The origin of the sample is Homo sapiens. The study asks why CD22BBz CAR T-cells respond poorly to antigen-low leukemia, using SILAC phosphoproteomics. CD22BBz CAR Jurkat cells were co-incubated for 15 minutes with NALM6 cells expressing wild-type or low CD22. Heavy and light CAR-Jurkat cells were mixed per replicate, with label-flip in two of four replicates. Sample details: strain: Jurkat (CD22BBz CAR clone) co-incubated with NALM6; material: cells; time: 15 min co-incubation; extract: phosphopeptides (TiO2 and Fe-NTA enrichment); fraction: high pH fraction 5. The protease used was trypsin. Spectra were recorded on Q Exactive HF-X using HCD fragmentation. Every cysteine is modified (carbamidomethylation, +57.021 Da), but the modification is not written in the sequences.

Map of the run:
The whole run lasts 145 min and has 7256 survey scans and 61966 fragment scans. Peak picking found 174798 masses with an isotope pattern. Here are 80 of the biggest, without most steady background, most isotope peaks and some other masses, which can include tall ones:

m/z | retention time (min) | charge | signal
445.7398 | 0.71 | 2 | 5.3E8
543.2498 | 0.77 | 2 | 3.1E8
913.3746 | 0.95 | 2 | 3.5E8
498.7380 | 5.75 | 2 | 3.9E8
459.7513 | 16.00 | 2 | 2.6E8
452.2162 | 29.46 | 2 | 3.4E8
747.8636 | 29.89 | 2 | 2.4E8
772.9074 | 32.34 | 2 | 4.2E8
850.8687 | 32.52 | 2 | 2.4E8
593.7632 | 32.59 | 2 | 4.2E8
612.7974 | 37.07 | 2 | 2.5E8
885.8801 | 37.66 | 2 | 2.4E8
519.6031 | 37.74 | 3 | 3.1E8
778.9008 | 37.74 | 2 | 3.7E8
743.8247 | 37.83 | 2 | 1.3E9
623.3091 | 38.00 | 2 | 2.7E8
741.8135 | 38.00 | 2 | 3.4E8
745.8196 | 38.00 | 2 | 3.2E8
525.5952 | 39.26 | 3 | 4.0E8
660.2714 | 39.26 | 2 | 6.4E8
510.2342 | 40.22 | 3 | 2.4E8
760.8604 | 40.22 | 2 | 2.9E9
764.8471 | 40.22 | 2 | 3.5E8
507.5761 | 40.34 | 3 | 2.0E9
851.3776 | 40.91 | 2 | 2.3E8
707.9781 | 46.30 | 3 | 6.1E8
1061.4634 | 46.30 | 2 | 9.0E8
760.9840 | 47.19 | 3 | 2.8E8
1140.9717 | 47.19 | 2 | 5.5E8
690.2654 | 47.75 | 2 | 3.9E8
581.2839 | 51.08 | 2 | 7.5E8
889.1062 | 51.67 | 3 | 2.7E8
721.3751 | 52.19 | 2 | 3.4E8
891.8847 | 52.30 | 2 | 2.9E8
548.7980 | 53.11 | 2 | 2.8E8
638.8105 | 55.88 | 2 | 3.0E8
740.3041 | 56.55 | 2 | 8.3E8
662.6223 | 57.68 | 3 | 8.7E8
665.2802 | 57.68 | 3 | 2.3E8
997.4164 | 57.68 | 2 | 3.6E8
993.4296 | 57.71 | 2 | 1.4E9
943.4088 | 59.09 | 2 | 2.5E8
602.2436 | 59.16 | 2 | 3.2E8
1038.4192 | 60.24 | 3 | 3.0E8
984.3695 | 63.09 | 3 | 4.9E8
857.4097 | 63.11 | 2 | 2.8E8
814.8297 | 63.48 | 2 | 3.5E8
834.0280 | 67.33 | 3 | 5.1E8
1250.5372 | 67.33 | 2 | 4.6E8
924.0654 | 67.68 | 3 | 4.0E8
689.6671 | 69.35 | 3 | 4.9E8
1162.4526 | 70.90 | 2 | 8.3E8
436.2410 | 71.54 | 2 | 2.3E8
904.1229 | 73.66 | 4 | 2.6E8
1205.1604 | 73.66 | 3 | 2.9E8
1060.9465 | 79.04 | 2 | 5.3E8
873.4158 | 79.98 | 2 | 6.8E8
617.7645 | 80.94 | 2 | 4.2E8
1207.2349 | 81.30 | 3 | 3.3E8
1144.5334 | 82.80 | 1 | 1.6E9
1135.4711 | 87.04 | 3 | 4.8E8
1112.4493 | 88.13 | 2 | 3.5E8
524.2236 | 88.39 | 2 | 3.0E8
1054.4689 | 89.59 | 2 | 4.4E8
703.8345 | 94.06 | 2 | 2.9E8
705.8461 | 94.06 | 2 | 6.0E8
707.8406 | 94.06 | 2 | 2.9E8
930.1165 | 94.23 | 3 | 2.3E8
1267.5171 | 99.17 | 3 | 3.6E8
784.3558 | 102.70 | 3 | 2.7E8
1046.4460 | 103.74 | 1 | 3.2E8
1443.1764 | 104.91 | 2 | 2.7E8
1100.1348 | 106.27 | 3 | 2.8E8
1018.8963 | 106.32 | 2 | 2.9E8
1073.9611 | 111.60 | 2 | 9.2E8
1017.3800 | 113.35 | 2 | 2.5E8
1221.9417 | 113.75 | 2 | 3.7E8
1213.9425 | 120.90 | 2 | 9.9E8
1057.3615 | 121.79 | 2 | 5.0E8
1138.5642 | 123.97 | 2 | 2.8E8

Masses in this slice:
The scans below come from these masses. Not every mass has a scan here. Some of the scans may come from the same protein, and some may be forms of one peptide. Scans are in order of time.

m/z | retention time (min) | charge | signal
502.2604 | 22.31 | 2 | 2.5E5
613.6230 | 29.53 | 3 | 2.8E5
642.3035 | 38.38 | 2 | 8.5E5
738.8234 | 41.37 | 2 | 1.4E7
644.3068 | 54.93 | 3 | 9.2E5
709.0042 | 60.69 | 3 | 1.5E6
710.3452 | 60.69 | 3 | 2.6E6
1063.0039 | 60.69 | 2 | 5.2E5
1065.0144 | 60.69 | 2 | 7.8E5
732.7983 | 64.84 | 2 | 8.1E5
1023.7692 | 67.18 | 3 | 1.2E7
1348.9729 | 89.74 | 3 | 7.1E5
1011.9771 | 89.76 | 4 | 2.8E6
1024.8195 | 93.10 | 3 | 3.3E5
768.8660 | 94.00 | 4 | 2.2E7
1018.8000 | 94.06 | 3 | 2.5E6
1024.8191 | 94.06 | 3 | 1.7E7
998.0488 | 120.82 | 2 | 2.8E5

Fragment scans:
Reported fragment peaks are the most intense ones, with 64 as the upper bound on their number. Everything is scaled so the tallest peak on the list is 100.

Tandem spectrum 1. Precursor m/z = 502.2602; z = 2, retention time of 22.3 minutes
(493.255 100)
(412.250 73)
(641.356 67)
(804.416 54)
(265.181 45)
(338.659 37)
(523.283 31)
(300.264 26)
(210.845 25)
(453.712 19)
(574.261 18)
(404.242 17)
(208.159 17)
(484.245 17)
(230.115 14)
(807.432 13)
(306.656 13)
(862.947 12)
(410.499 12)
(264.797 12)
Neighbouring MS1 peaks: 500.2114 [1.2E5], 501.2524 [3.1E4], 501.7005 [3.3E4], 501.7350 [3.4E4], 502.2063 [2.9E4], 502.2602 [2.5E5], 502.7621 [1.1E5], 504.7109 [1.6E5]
Hits:
  QAYTQFGGK[Label:2H(4)] (99%)
Source protein: Proteasome subunit alpha type-4 (PSMA4, P25789)
Fragment matches: {"precursor-H2O^2+": 493.255, "y4": 412.250, "y6": 641.356, "y7": 804.416, "y3": 265.181, "y5-NH3": 523.283, "b5-H2O": 574.261, "y2": 208.159, "int. TQ": 230.115}

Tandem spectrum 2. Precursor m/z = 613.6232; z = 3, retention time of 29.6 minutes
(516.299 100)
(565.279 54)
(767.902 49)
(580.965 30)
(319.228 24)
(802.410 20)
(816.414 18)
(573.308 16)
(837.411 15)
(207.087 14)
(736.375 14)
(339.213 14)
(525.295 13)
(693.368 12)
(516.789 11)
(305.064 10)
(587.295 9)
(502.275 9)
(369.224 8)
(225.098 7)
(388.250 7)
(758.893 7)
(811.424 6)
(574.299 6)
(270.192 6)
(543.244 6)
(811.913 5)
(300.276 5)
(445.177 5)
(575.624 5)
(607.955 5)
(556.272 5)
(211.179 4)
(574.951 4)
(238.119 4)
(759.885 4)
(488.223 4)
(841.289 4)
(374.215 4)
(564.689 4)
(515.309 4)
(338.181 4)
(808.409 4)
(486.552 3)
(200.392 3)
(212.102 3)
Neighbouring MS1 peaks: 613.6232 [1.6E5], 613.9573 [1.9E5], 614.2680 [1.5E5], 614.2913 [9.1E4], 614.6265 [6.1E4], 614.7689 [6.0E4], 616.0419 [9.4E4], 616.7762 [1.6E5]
Hits:
  HS[Phospho]PTRETLTYAQAQR (98%)
Source protein: Isoform 2 of Bromodomain-containing protein 1 (BRD1, O95696-2) (or a close relative)
Fragment matches: {"y13^2+": 767.902, "precursor-H3PO4^3+": 580.965, "y14-H3PO4^2+": 802.410, "y5": 573.308, "y7": 837.411, "b2-H3PO4": 207.087, "y6": 736.375, "b2": 305.064, "y4": 502.275, "y13-H2O^2+": 758.893, "b9-H2O^2+": 543.244, "b7^2+": 445.177, "precursor-NH3^3+": 607.955, "y3": 374.215}

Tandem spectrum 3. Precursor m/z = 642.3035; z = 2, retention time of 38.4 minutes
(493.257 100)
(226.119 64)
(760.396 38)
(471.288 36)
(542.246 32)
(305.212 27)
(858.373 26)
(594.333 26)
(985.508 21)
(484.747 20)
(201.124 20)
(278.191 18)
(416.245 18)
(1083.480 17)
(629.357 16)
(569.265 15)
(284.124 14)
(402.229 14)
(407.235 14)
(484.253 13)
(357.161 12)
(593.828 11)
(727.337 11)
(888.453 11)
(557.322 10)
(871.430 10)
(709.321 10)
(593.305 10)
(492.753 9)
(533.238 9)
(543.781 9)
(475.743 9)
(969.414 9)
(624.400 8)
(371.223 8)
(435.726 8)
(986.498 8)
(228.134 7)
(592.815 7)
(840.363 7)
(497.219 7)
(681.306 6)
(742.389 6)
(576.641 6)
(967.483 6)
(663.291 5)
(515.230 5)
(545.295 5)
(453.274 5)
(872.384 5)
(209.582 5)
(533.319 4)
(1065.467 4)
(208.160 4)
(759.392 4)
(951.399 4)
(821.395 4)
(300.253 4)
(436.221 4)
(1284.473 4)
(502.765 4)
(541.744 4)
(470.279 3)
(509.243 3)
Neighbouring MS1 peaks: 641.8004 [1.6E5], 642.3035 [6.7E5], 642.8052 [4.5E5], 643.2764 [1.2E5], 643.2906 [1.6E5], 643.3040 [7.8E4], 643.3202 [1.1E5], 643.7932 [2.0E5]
Hits:
  VTPQMGTPS[Phospho]PGK[Label:2H(4)] (99%)
Source protein: Histone acetyltransferase KAT6B (KAT6B, Q8WYB5)
Fragment matches: {"y10-H3PO4^2+": 493.257, "int. PQ": 226.119, "y8-H3PO4": 760.396, "y5-H3PO4": 471.288, "y10^2+": 542.246, "y3": 305.212, "y8": 858.373, "y10-H3PO4": 985.508, "b2": 201.124, "y10": 1083.480, "y7-H3PO4": 629.357, "y5": 569.265, "int. PQM": 357.161, "y7": 727.337, "y9-H3PO4": 888.453, "y7-H2O": 709.321, "y10-H2O^2+": 533.238, "y11-H3PO4^2+": 543.781, "y9-NH3": 969.414, "y8-H2O": 840.363, "int. PQMGT": 515.230, "y10-H2O": 1065.467, "y2": 208.160}

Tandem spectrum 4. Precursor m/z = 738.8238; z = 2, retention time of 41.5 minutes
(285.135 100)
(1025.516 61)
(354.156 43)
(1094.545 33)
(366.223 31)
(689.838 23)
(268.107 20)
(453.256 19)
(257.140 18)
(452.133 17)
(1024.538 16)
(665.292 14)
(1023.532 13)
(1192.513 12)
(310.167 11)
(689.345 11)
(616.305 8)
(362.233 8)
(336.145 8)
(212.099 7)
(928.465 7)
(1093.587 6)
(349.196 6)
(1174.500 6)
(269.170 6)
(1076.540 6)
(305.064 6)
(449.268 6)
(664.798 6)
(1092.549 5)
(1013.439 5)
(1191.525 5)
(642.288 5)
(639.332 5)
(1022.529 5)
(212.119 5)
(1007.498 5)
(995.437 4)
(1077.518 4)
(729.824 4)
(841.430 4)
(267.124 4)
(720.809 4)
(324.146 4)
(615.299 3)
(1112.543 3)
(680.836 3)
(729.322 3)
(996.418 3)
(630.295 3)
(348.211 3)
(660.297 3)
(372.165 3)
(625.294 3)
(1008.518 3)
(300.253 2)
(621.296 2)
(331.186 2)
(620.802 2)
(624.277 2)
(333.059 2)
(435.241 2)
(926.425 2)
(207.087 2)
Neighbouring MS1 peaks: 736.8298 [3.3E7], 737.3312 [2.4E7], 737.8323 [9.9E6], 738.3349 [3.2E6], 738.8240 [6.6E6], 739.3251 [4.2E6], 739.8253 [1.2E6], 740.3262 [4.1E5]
Hits: not identified

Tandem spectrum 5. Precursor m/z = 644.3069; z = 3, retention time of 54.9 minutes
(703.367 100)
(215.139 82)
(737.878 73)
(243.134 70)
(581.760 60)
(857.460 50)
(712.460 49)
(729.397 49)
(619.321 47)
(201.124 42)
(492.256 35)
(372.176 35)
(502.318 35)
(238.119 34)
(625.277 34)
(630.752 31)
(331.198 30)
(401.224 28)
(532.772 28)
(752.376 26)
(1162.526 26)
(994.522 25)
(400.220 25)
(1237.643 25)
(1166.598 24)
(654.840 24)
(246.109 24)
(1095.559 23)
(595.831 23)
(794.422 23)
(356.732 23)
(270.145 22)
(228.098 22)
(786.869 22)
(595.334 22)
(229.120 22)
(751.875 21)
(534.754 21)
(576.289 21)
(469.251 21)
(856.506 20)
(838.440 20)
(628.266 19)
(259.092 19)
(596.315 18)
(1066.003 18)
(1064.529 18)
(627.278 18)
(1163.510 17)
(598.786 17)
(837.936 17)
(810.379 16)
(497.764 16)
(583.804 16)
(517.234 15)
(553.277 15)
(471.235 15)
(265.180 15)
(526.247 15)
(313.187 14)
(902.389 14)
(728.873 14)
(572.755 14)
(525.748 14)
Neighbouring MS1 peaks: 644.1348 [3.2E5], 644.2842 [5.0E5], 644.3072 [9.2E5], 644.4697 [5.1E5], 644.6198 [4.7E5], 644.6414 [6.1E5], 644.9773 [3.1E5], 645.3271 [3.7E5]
Hits:
  SASLS[Phospho]PAAATHQSQIYGR[Label:13C(6)] (99%)
Source protein: Histone acetyltransferase KAT6B (KAT6B, Q8WYB5)
Fragment matches: {"y13^2+": 703.367, "y14-H3PO4^2+": 737.878, "y7": 857.460, "y6": 729.397, "y11^2+": 619.321, "y3": 401.224, "y8": 994.522, "y11": 1237.643, "y10": 1166.598, "y12^2+": 654.840, "b3": 246.109, "y9": 1095.559, "y15-H3PO4^2+": 794.422, "b3-H2O": 228.098, "y14^2+": 786.869, "y16-H3PO4^2+ isotope": 838.440, "y16-H3PO4^2+": 837.936, "y8^2+": 497.764, "y10^2+": 583.804}

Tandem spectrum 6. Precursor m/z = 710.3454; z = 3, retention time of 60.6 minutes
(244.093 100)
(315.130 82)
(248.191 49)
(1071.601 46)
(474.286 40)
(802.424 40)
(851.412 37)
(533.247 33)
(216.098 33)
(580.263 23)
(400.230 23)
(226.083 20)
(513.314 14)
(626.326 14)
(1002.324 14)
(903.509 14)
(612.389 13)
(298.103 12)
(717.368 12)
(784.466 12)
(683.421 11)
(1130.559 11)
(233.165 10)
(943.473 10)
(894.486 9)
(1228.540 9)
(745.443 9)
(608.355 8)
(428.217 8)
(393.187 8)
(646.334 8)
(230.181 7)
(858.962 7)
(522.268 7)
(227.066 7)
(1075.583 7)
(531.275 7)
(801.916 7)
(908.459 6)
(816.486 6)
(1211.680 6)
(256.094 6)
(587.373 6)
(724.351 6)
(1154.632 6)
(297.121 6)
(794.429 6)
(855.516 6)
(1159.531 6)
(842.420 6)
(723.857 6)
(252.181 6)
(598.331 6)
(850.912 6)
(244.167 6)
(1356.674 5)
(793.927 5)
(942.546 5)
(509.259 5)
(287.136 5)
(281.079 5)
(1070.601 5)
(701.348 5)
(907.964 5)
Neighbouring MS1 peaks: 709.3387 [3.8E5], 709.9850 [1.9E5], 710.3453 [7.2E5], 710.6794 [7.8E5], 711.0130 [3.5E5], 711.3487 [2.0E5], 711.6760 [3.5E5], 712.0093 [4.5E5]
Hits:
  NEALPSAHGT[Phospho]PASASALPEPK[Label:2H(4)] (98%)
Source protein: Isoform 2 of Bromodomain-containing protein 1 (BRD1, O95696-2) (or a close relative)
Fragment matches: {"b2": 244.093, "b3": 315.130, "y2": 248.191, "y11": 1071.601, "y4": 474.286, "y17-H3PO4^2+": 802.424, "y17^2+": 851.412, "a2": 216.098, "y8-NH3^2+": 400.230, "b2-H2O": 226.083, "y9": 903.509, "b3-NH3": 298.103, "y19^2+": 943.473, "y19-H3PO4^2+": 894.486, "y7": 745.443, "b4": 428.217, "int. PSAH": 393.187, "y2-H2O": 230.181, "y18-H3PO4^2+": 858.962, "b2-NH3": 227.066, "y18^2+ isotope": 908.459, "y8": 816.486, "y5": 587.373, "y12-H3PO4": 1154.632, "b3-H2O": 297.121, "y14^2+": 723.857, "a3": 287.136, "y18^2+": 907.964}

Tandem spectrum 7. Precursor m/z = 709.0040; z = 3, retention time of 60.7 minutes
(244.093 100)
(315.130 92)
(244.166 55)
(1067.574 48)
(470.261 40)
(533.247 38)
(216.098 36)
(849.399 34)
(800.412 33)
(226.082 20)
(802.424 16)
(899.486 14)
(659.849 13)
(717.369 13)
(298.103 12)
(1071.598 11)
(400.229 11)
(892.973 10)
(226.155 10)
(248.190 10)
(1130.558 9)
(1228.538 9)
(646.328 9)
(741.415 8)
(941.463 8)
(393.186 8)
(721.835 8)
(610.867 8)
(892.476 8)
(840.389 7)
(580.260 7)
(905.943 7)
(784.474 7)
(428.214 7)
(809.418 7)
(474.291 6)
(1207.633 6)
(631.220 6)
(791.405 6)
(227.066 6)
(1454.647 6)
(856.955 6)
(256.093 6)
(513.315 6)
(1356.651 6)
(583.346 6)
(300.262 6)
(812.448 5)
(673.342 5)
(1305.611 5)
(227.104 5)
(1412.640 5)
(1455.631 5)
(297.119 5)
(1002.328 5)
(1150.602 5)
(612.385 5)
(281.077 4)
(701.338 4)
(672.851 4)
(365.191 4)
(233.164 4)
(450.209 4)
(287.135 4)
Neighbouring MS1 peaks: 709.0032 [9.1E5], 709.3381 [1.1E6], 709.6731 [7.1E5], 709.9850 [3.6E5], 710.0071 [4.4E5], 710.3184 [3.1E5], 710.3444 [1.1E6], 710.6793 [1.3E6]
Relative to scan 6, this peptide measures about 4.02 Da lighter. The peaks in common include that scan's b2, b3 and b4. Shifted by that mass: scan 6's y2 to 244.166, y4 to 470.261, y5 to 583.346, y7 to 741.415, y8 to 812.448.
Hits:
  NEALPSAHGT[Phospho]PASASALPEPK (99%)
Source protein: Isoform 2 of Bromodomain-containing protein 1 (BRD1, O95696-2) (or a close relative)
Fragment matches: {"b2": 244.093, "b3": 315.130, "y2": 244.166, "y11": 1067.574, "y4": 470.261, "a2": 216.098, "y17^2+": 849.399, "y17-H3PO4^2+": 800.412, "b2-H2O": 226.082, "y9": 899.486, "b3-NH3": 298.103, "y19-H3PO4^2+ isotope": 892.973, "y2-H2O": 226.155, "y7": 741.415, "y19^2+": 941.463, "int. PSAH": 393.186, "y14^2+": 721.835, "y19-H3PO4^2+": 892.476, "y17-H2O^2+": 840.389, "y18^2+": 905.943, "b4": 428.214, "y13-H3PO4": 1207.633, "int. PSAHGT[Phospho]": 631.220, "b2-NH3": 227.066, "y18-H3PO4^2+": 856.955, "y5": 583.346, "y8": 812.448, "y13": 1305.611, "int. PE": 227.104, "b3-H2O": 297.119, "y12-H3PO4": 1150.602, "y14-H3PO4^2+": 672.851, "int. PSAHG": 450.209, "a3": 287.135}

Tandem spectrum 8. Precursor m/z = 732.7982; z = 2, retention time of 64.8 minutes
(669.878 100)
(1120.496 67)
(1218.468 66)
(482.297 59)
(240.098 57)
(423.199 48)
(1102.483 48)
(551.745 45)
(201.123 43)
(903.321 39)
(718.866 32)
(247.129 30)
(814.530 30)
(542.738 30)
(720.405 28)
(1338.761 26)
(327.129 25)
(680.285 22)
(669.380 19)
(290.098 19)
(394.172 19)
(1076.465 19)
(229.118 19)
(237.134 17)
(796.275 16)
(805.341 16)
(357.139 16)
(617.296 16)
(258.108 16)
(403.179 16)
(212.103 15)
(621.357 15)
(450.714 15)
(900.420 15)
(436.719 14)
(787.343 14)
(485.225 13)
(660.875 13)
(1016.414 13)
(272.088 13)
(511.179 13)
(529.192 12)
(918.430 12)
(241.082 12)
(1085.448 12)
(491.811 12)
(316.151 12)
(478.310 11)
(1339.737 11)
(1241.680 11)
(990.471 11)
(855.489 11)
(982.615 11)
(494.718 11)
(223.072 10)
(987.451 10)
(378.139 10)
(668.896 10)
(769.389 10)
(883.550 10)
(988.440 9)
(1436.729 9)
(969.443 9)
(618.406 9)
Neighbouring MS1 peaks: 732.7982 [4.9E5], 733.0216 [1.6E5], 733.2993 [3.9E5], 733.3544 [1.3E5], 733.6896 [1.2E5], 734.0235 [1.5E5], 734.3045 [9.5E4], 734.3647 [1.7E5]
Hits:
  VHGEPT[Phospho]SDLSDID (50%)
  VHGEPTS[Phospho]DLSDID (45%)
The site of the modification is ambiguous.
Source protein: Isoform 2 of Bromodomain-containing protein 1 (BRD1, O95696-2) (or a close relative)
Fragment matches (first sequence): {"b11-H3PO4": 1120.496, "b11": 1218.468, "b4": 423.199, "b8": 903.321, "y2": 247.129, "y2-H2O": 229.118, "b2": 237.134, "b8-H3PO4": 805.341, "b12-H3PO4^2+": 617.296, "b8-H3PO4^2+": 403.179, "b9": 1016.414, "b9-H3PO4": 918.430, "int. SDL": 316.151}

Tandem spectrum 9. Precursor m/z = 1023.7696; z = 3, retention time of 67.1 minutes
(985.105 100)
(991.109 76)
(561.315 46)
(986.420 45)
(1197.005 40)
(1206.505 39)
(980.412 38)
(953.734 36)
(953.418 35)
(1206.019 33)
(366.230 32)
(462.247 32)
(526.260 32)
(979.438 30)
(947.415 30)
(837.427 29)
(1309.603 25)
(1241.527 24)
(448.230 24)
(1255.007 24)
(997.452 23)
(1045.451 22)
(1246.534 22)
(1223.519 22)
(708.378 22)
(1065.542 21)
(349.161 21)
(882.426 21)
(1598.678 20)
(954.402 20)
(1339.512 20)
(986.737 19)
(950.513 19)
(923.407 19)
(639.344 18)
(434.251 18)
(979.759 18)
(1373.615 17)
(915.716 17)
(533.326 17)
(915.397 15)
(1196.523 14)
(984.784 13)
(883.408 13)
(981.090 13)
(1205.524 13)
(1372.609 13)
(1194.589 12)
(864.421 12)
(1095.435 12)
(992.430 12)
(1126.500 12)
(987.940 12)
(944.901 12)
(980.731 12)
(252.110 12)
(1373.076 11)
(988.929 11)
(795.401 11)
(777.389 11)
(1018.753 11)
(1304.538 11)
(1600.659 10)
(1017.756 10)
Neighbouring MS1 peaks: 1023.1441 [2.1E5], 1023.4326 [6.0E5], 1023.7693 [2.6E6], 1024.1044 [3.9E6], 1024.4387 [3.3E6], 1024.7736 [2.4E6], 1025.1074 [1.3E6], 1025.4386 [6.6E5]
Hits:
  IPNHVFEIDEDCEK[Label:2H(4)]DEDSSS[Phospho]LCSQK[Label:2H(4)] (70%)
  IPNHVFEIDEDCEK[Label:2H(4)]DEDSS[Phospho]SLCSQK[Label:2H(4)] (25%)
The site of the modification is ambiguous.
Source protein: Dedicator of cytokinesis protein 11 (DOCK11, Q5JSL3)
Fragment matches (first sequence): {"precursor-H3PO4^3+": 991.109, "b5": 561.315, "y8": 980.412, "y20-H3PO4^2+": 1206.019, "y3": 366.230, "b4": 462.247, "y4": 526.260, "b16-NH3^2+": 979.438, "b7": 837.427, "b11": 1309.603, "y11-H3PO4": 1241.527, "int. PNHV": 448.230, "y20^2+": 1255.007, "y9-H3PO4": 997.452, "b17^2+": 1045.451, "b21-H3PO4^2+": 1223.519, "b6": 708.378, "b9": 1065.542, "int. PNH": 349.161, "y8-H3PO4": 882.426, "b13": 1598.678, "y11": 1339.512, "b8": 950.513, "b15^2+": 923.407, "y5": 639.344, "a4": 434.251, "y22^3+": 915.716, "b10": 1194.589, "y9": 1095.435, "y10-H3PO4": 1126.500, "b16^2+": 987.940, "int. NH": 252.110, "y22^2+": 1373.076, "y7-H3PO4": 795.401, "y21^2+": 1304.538, "y13": 1600.659, "precursor-H2O^3+": 1017.756}

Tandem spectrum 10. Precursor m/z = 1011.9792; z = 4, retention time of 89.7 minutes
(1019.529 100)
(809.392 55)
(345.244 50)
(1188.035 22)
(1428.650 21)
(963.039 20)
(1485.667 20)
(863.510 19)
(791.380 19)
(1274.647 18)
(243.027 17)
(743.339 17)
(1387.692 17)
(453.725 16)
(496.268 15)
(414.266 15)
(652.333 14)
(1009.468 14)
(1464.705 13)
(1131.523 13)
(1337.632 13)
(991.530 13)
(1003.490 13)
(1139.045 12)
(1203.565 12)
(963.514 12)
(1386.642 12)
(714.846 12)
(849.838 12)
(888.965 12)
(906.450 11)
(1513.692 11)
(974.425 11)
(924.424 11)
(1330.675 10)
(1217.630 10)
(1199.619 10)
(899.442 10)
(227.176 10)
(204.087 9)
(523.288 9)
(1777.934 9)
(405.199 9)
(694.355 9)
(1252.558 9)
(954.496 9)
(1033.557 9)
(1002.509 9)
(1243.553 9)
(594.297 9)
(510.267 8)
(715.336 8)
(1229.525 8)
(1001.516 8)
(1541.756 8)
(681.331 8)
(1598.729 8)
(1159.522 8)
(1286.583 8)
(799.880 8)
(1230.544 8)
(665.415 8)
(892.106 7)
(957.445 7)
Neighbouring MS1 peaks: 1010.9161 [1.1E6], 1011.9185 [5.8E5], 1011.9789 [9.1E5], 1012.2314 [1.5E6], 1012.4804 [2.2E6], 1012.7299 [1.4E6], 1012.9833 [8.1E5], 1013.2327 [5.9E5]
Hits:
  LSQQHSQPLPTGPGLEGFEEDGAALGPEAGEEGDK[Label:2H(4)]S[Phospho]PPK[Label:2H(4)] (90%)
Source protein: Isoform 2 of Bromodomain-containing protein 1 (BRD1, O95696-2)
Fragment matches: {"b9": 1019.529, "b7": 809.392, "y3": 345.244, "y23^2+": 1188.035, "y13": 1428.650, "y14": 1485.667, "b7-H2O": 791.380, "b12": 1274.647, "y14^2+": 743.339, "y14-H3PO4": 1387.692, "b8^2+": 453.725, "y4-H3PO4": 414.266, "y30^3+": 1009.468, "y30-H3PO4^2+": 1464.705, "y10": 1131.523, "a9": 991.530, "y23-H3PO4^2+": 1139.045, "y24-H3PO4^2+": 1203.565, "b8": 906.450, "y30^2+": 1513.692, "y27^3+": 924.424, "y13-H3PO4": 1330.675, "b11": 1217.630, "b11-H2O": 1199.619, "int. PTGPGL": 523.288, "b7^2+": 405.199, "y14-H3PO4^2+": 694.355, "y24^2+": 1252.558, "y24-H2O^2+": 1243.553, "b5": 594.297, "b9^2+": 510.267, "b9-H2O": 1001.516, "b6": 681.331, "y22^2+": 1159.522, "y15^2+": 799.880}

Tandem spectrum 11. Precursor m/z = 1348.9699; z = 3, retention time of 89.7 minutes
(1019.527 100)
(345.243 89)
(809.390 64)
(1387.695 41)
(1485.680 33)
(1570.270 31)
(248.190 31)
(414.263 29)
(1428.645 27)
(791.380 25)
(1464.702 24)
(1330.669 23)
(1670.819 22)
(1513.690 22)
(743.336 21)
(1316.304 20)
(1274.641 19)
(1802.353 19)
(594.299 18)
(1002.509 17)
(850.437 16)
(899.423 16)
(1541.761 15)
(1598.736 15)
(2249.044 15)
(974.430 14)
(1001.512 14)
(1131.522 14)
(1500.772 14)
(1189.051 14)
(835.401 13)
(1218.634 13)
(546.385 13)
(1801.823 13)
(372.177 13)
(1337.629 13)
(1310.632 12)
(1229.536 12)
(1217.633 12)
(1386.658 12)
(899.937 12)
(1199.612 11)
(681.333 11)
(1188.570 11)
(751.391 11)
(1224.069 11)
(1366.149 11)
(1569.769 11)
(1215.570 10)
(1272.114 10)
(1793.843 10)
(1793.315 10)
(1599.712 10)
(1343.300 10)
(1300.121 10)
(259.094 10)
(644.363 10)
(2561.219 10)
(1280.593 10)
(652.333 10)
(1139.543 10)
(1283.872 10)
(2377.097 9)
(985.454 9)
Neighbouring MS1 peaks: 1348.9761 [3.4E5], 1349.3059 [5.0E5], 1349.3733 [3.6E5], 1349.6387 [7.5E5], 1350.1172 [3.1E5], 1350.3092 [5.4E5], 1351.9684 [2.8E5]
The same neutral mass as scan 10, in a different charge state and at about the same time. Recurring here: that scan's b11, b12, y3, y10, y13, y14, y14^2+ and y30^2+.
Hits:
  LSQQHSQPLPTGPGLEGFEEDGAALGPEAGEEGDK[Label:2H(4)]S[Phospho]PPK[Label:2H(4)] (99%)
Source protein: Isoform 2 of Bromodomain-containing protein 1 (BRD1, O95696-2)
Fragment matches: {"b9": 1019.527, "y3": 345.243, "b7": 809.390, "y14-H3PO4": 1387.695, "y14": 1485.680, "y32-H3PO4^2+ isotope": 1570.270, "y2": 248.190, "y4-H3PO4": 414.263, "y13": 1428.645, "b7-H2O": 791.380, "y30-H3PO4^2+": 1464.702, "y13-H3PO4": 1330.669, "b16": 1670.819, "y30^2+": 1513.690, "y14^2+": 743.336, "precursor-H3PO4^3+": 1316.304, "b12": 1274.641, "b5": 594.299, "b19^2+": 1002.509, "y18-H3PO4^2+": 850.437, "y18^2+": 899.423, "y15": 1598.736, "b9-H2O": 1001.512, "y10": 1131.522, "y15-H3PO4": 1500.772, "y16^2+": 835.401, "b11 isotope": 1218.634, "y5-H3PO4": 546.385, "b36-H3PO4^2+": 1801.823, "y26^2+": 1337.629, "b11": 1217.633, "b11-H2O": 1199.612, "b6": 681.333, "b23^2+": 1188.570, "b24^2+": 1224.069, "y32-H3PO4^2+": 1569.769, "b24-NH3^2+": 1215.570, "b25-NH3^2+": 1272.114, "precursor-NH3^3+": 1343.300, "b26-H2O^2+": 1300.121, "int. EE": 259.094, "y5": 644.363}

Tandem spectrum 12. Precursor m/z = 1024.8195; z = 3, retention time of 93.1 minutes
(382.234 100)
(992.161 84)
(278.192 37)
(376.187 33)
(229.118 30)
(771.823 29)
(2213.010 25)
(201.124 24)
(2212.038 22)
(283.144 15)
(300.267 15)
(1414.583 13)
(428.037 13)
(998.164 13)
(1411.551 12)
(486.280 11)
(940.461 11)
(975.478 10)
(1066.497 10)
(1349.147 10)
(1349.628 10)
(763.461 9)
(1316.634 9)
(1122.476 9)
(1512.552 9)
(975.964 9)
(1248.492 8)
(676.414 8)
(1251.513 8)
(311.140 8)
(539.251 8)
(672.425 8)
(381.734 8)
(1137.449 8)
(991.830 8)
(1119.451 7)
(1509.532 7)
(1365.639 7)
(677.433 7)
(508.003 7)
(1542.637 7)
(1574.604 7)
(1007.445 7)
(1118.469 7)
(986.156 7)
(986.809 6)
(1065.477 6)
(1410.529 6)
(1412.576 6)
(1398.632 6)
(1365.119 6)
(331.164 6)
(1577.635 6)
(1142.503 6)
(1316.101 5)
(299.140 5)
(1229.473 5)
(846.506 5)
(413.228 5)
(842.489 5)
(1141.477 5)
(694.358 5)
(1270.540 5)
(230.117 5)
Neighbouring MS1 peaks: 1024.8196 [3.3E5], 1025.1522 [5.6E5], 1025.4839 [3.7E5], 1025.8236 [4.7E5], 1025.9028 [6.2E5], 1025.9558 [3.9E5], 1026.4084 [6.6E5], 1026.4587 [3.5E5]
Hits:
  GR[Label:13C(6)]EDVSNFDDEFTSEAPILT[Phospho]PPR[Label:13C(6)]EPR[Label:13C(6)] (50%)
  GR[Label:13C(6)]EDVSNFDDEFTS[Phospho]EAPILTPPR[Label:13C(6)]EPR[Label:13C(6)] (5%)
  none of these (45%)
The site of the modification is ambiguous.
Source protein: Serine/threonine-protein kinase N2 (PKN2, Q16513), if the peptide is right
Fragment matches (first sequence): {"y6^2+": 382.234, "precursor-H3PO4^3+": 992.161, "y2": 278.192, "int. PPR[Label:13C(6)]E": 486.280, "b24-H3PO4^2+": 1349.147, "y6": 763.461, "y7-H3PO4": 846.506, "b10": 1141.477}

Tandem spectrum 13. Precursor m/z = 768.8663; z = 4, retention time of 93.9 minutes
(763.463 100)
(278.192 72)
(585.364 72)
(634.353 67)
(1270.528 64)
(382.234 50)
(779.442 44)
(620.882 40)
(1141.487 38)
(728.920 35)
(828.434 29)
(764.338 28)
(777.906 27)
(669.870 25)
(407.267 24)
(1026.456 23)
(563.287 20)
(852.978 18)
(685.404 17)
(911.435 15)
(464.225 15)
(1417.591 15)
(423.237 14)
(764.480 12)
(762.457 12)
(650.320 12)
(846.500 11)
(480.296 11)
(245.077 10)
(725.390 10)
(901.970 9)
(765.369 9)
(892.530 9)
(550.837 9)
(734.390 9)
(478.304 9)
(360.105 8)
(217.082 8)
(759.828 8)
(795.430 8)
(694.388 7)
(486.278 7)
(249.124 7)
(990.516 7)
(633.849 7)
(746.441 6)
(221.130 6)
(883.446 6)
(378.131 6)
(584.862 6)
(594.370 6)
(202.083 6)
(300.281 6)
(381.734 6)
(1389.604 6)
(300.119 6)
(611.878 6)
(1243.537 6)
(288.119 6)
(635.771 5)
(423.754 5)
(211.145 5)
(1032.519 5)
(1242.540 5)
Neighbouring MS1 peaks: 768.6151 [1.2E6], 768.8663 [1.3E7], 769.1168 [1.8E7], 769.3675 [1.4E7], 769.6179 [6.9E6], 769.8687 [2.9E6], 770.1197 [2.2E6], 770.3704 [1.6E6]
Hits:
  GR[Label:13C(6)]EDVSNFDDEFTSEAPILT[Phospho]PPR[Label:13C(6)]EPR[Label:13C(6)] (99%)
Source protein: Serine/threonine-protein kinase N2 (PKN2, Q16513)
Fragment matches: {"y6": 763.463, "y2": 278.192, "y10-H3PO4^2+": 585.364, "y10^2+": 634.353, "b11": 1270.528, "y6^2+": 382.234, "y14-H3PO4^2+": 779.442, "y11-H3PO4^2+": 620.882, "b10": 1141.487, "y13-H3PO4^2+": 728.920, "y14^2+": 828.434, "y13^2+": 777.906, "y11^2+": 669.870, "b9": 1026.456, "b5": 563.287, "y15-H3PO4^2+": 852.978, "y12-H3PO4^2+": 685.404, "b8": 911.435, "b4": 464.225, "b12": 1417.591, "y10^3+": 423.237, "b6": 650.320, "y7-H3PO4": 846.500, "y8-H3PO4^2+": 480.296, "int. ED": 245.077, "y12-H2O^2+": 725.390, "y15^2+": 901.970, "y12^2+": 734.390, "int. DDE": 360.105, "int. SE": 217.082, "b13^2+": 759.828, "int. PPR[Label:13C(6)]E": 486.278, "int. FT": 249.124, "y6-NH3": 746.441, "int. FT-CO": 221.130, "int. FDD": 378.131, "int. SN": 202.083, "b24-NH3^2+": 1389.604, "b22-H2O^2+": 1243.537, "int. SEA": 288.119, "b11^2+": 635.771, "y7-H3PO4^2+": 423.754, "int. PI": 211.145, "y18-H3PO4^2+": 1032.519, "a11": 1242.540}

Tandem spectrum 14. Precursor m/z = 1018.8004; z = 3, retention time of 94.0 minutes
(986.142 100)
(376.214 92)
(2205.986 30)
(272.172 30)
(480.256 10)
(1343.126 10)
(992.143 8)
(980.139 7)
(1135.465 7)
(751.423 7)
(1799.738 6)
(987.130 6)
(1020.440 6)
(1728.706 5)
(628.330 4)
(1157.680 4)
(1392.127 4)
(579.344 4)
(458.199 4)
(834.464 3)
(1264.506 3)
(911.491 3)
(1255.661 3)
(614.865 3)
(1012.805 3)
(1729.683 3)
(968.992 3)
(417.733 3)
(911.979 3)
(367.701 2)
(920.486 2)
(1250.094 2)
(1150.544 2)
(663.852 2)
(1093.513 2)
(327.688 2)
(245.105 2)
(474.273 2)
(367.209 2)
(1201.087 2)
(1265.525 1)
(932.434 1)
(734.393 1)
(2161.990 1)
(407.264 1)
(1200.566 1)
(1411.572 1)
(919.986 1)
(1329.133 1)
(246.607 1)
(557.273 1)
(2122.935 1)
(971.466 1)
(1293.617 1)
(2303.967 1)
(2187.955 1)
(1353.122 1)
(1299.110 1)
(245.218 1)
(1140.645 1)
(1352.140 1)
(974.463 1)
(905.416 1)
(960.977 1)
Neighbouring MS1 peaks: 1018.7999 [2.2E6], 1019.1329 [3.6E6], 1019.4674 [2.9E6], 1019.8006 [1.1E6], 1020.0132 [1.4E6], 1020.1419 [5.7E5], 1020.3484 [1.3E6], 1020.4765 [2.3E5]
Hits:
  GREDVSNFDDEFTSEAPILT[Phospho]PPREPR (99%)
Source protein: Serine/threonine-protein kinase N2 (PKN2, Q16513)
Fragment matches: {"precursor-H3PO4^3+": 986.142, "y6^2+": 376.214, "b20-H3PO4": 2205.986, "y2": 272.172, "int. PPRE": 480.256, "b24-H3PO4^2+": 1343.126, "b10": 1135.465, "y6": 751.423, "b16": 1799.738, "b9": 1020.440, "b15": 1728.706, "y10^2+": 628.330, "y10-H3PO4": 1157.680, "b24^2+": 1392.127, "y10-H3PO4^2+": 579.344, "b4": 458.199, "y7-H3PO4": 834.464, "b11": 1264.506, "y16-H3PO4^2+": 911.491, "y10": 1255.661, "y11-H3PO4^2+": 614.865, "precursor-H2O^3+": 1012.805, "y17-H3PO4^2+": 968.992, "y7-H3PO4^2+": 417.733, "y6-NH3^2+": 367.701, "y22-H3PO4^2+": 1250.094, "y11^2+": 663.852, "y5^2+": 327.688, "y8-H3PO4^2+": 474.273, "y6-H2O^2+": 367.209, "y7": 932.434, "y6-NH3": 734.393, "b22-H3PO4^2+": 1200.566, "b12": 1411.572, "b5": 557.273, "b19": 2122.935, "b20": 2303.967, "y22^2+": 1299.110, "b8": 905.416}

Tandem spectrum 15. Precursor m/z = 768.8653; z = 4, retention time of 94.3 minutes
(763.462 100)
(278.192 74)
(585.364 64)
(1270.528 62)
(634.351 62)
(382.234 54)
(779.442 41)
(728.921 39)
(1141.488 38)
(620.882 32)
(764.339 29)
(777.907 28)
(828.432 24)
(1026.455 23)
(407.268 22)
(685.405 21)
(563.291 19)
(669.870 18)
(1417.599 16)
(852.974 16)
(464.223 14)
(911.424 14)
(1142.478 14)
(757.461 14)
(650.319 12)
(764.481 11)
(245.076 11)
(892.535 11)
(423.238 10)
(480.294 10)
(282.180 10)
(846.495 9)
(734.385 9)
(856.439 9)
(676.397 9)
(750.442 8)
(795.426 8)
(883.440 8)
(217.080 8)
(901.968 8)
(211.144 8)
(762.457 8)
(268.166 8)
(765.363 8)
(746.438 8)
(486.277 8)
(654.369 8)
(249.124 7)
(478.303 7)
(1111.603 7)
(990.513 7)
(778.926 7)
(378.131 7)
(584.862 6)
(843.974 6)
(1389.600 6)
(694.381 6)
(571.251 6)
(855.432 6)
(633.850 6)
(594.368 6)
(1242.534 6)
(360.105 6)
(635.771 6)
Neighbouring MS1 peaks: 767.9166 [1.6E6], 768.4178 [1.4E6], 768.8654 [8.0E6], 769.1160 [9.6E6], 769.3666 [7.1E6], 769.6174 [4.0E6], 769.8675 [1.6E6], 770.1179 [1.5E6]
Same precursor as scan 13 and at about the same time. Recurring here: that scan's y6^2+, y10^2+, y10^3+, y11^2+, y12^2+, y13^2+, y14^2+ and y15^2+.
Hits:
  GR[Label:13C(6)]EDVSNFDDEFTSEAPILT[Phospho]PPR[Label:13C(6)]EPR[Label:13C(6)] (99%)
Source protein: Serine/threonine-protein kinase N2 (PKN2, Q16513)
Fragment matches: {"y6": 763.462, "y2": 278.192, "y10-H3PO4^2+": 585.364, "b11": 1270.528, "y10^2+": 634.351, "y6^2+": 382.234, "y14-H3PO4^2+": 779.442, "y13-H3PO4^2+": 728.921, "b10": 1141.488, "y11-H3PO4^2+": 620.882, "y13^2+": 777.907, "y14^2+": 828.432, "b9": 1026.455, "y12-H3PO4^2+": 685.405, "b5": 563.291, "y11^2+": 669.870, "b12": 1417.599, "y15-H3PO4^2+": 852.974, "b4": 464.223, "b8": 911.424, "b6": 650.319, "int. ED": 245.076, "y10^3+": 423.238, "y8-H3PO4^2+": 480.294, "int. API": 282.180, "y7-H3PO4": 846.495, "y12^2+": 734.385, "a8": 883.440, "int. SE": 217.080, "y15^2+": 901.968, "int. PI": 211.144, "y6-NH3": 746.438, "int. PPR[Label:13C(6)]E": 486.277, "int. FT": 249.124, "int. FDD": 378.131, "a12": 1389.600, "b10^2+": 571.251, "a11": 1242.534, "int. DDE": 360.105, "b11^2+": 635.771}

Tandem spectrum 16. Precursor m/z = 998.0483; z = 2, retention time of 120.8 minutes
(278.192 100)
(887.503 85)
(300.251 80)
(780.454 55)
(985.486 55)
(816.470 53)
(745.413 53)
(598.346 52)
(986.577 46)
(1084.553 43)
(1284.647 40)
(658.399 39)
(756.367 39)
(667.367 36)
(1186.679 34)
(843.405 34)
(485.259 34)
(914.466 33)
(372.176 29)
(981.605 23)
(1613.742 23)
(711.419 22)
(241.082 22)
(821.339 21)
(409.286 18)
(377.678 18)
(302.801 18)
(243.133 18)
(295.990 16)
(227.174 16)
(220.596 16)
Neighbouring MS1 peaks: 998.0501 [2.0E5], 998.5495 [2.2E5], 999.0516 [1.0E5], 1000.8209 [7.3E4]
Hits:
  IIIEELSLVAASPTLS[Phospho]PR[Label:13C(6)] (95%)
Source protein: Serine/threonine-protein kinase N2 (PKN2, Q16513)
Fragment matches: {"y2": 278.192, "y9-H3PO4": 887.503, "b7-H2O": 780.454, "y9": 985.486, "y8-H3PO4": 816.470, "b5": 598.346, "y10-H3PO4": 986.577, "y10": 1084.553, "y12": 1284.647, "y6-H3PO4": 658.399, "y6": 756.367, "y12-H3PO4": 1186.679, "y7": 843.405, "int. IIEE": 485.259, "int. IEE": 372.176, "b6": 711.419, "int. IE": 243.133, "b2": 227.174}

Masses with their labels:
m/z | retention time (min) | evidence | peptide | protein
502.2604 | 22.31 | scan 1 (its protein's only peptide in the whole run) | QAYTQFGGK[Label:2H(4)] | PSMA4 (rests on one peptide)
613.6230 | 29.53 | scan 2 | HS[Phospho]PTRETLTYAQAQR | BRD1 (or a close relative)
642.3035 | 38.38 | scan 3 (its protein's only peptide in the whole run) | VTPQMGTPS[Phospho]PGK[Label:2H(4)] | KAT6B (rests on one peptide)
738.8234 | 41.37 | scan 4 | not assigned | -
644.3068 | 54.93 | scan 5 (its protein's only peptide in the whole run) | SASLS[Phospho]PAAATHQSQIYGR[Label:13C(6)] | KAT6B (rests on one peptide)
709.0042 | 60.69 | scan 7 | NEALPSAHGT[Phospho]PASASALPEPK | BRD1 (or a close relative)
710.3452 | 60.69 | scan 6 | NEALPSAHGT[Phospho]PASASALPEPK[Label:2H(4)] | BRD1 (or a close relative)
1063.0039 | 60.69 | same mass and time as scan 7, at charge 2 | NEALPSAHGT[Phospho]PASASALPEPK | BRD1 (or a close relative)
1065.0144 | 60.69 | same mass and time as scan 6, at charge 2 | NEALPSAHGT[Phospho]PASASALPEPK[Label:2H(4)] | BRD1 (or a close relative)
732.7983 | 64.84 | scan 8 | VHGEPT[Phospho]SDLSDID (site uncertain) | BRD1 (or a close relative)
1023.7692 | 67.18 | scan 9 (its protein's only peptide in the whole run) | IPNHVFEIDEDCEK[Label:2H(4)]DEDSSS[Phospho]LCSQK[Label:2H(4)] (site uncertain) | DOCK11 (rests on one peptide)
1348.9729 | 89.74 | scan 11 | LSQQHSQPLPTGPGLEGFEEDGAALGPEAGEEGDK[Label:2H(4)]S[Phospho]PPK[Label:2H(4)] | BRD1
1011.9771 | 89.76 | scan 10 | LSQQHSQPLPTGPGLEGFEEDGAALGPEAGEEGDK[Label:2H(4)]S[Phospho]PPK[Label:2H(4)] | BRD1
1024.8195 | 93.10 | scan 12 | GR[Label:13C(6)]EDVSNFDDEFTSEAPILT[Phospho]PPR[Label:13C(6)]EPR[Label:13C(6)] (uncertain) | PKN2, if the peptide is right
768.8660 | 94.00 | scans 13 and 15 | GR[Label:13C(6)]EDVSNFDDEFTSEAPILT[Phospho]PPR[Label:13C(6)]EPR[Label:13C(6)] | PKN2
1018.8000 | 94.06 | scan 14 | GREDVSNFDDEFTSEAPILT[Phospho]PPREPR | PKN2
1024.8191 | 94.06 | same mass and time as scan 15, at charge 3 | GR[Label:13C(6)]EDVSNFDDEFTSEAPILT[Phospho]PPR[Label:13C(6)]EPR[Label:13C(6)] | PKN2
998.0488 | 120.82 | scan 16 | IIIEELSLVAASPTLS[Phospho]PR[Label:13C(6)] | PKN2

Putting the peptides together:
- Scans 2, 6, 7, 8, 10 and 11: 4 peptides of Isoform 2 of Bromodomain-containing protein 1 (BRD1, O95696-2). These scans cover residues 24-38, 101-121, 755-793 and 1177-1189 of its 1189 residues. 3 of the peptides could also come from a close relative.
- Scans 3 and 5: 2 peptides of Histone acetyltransferase KAT6B (KAT6B, Q8WYB5). These scans cover residues 639-650 and 1929-1946 of its 2073 residues.
- Scans 13, 14, 15 and 16: 2 peptides of Serine/threonine-protein kinase N2 (PKN2, Q16513). These scans cover residues 291-308 and 939-964 of its 984 residues. Scan 12 may belong here too.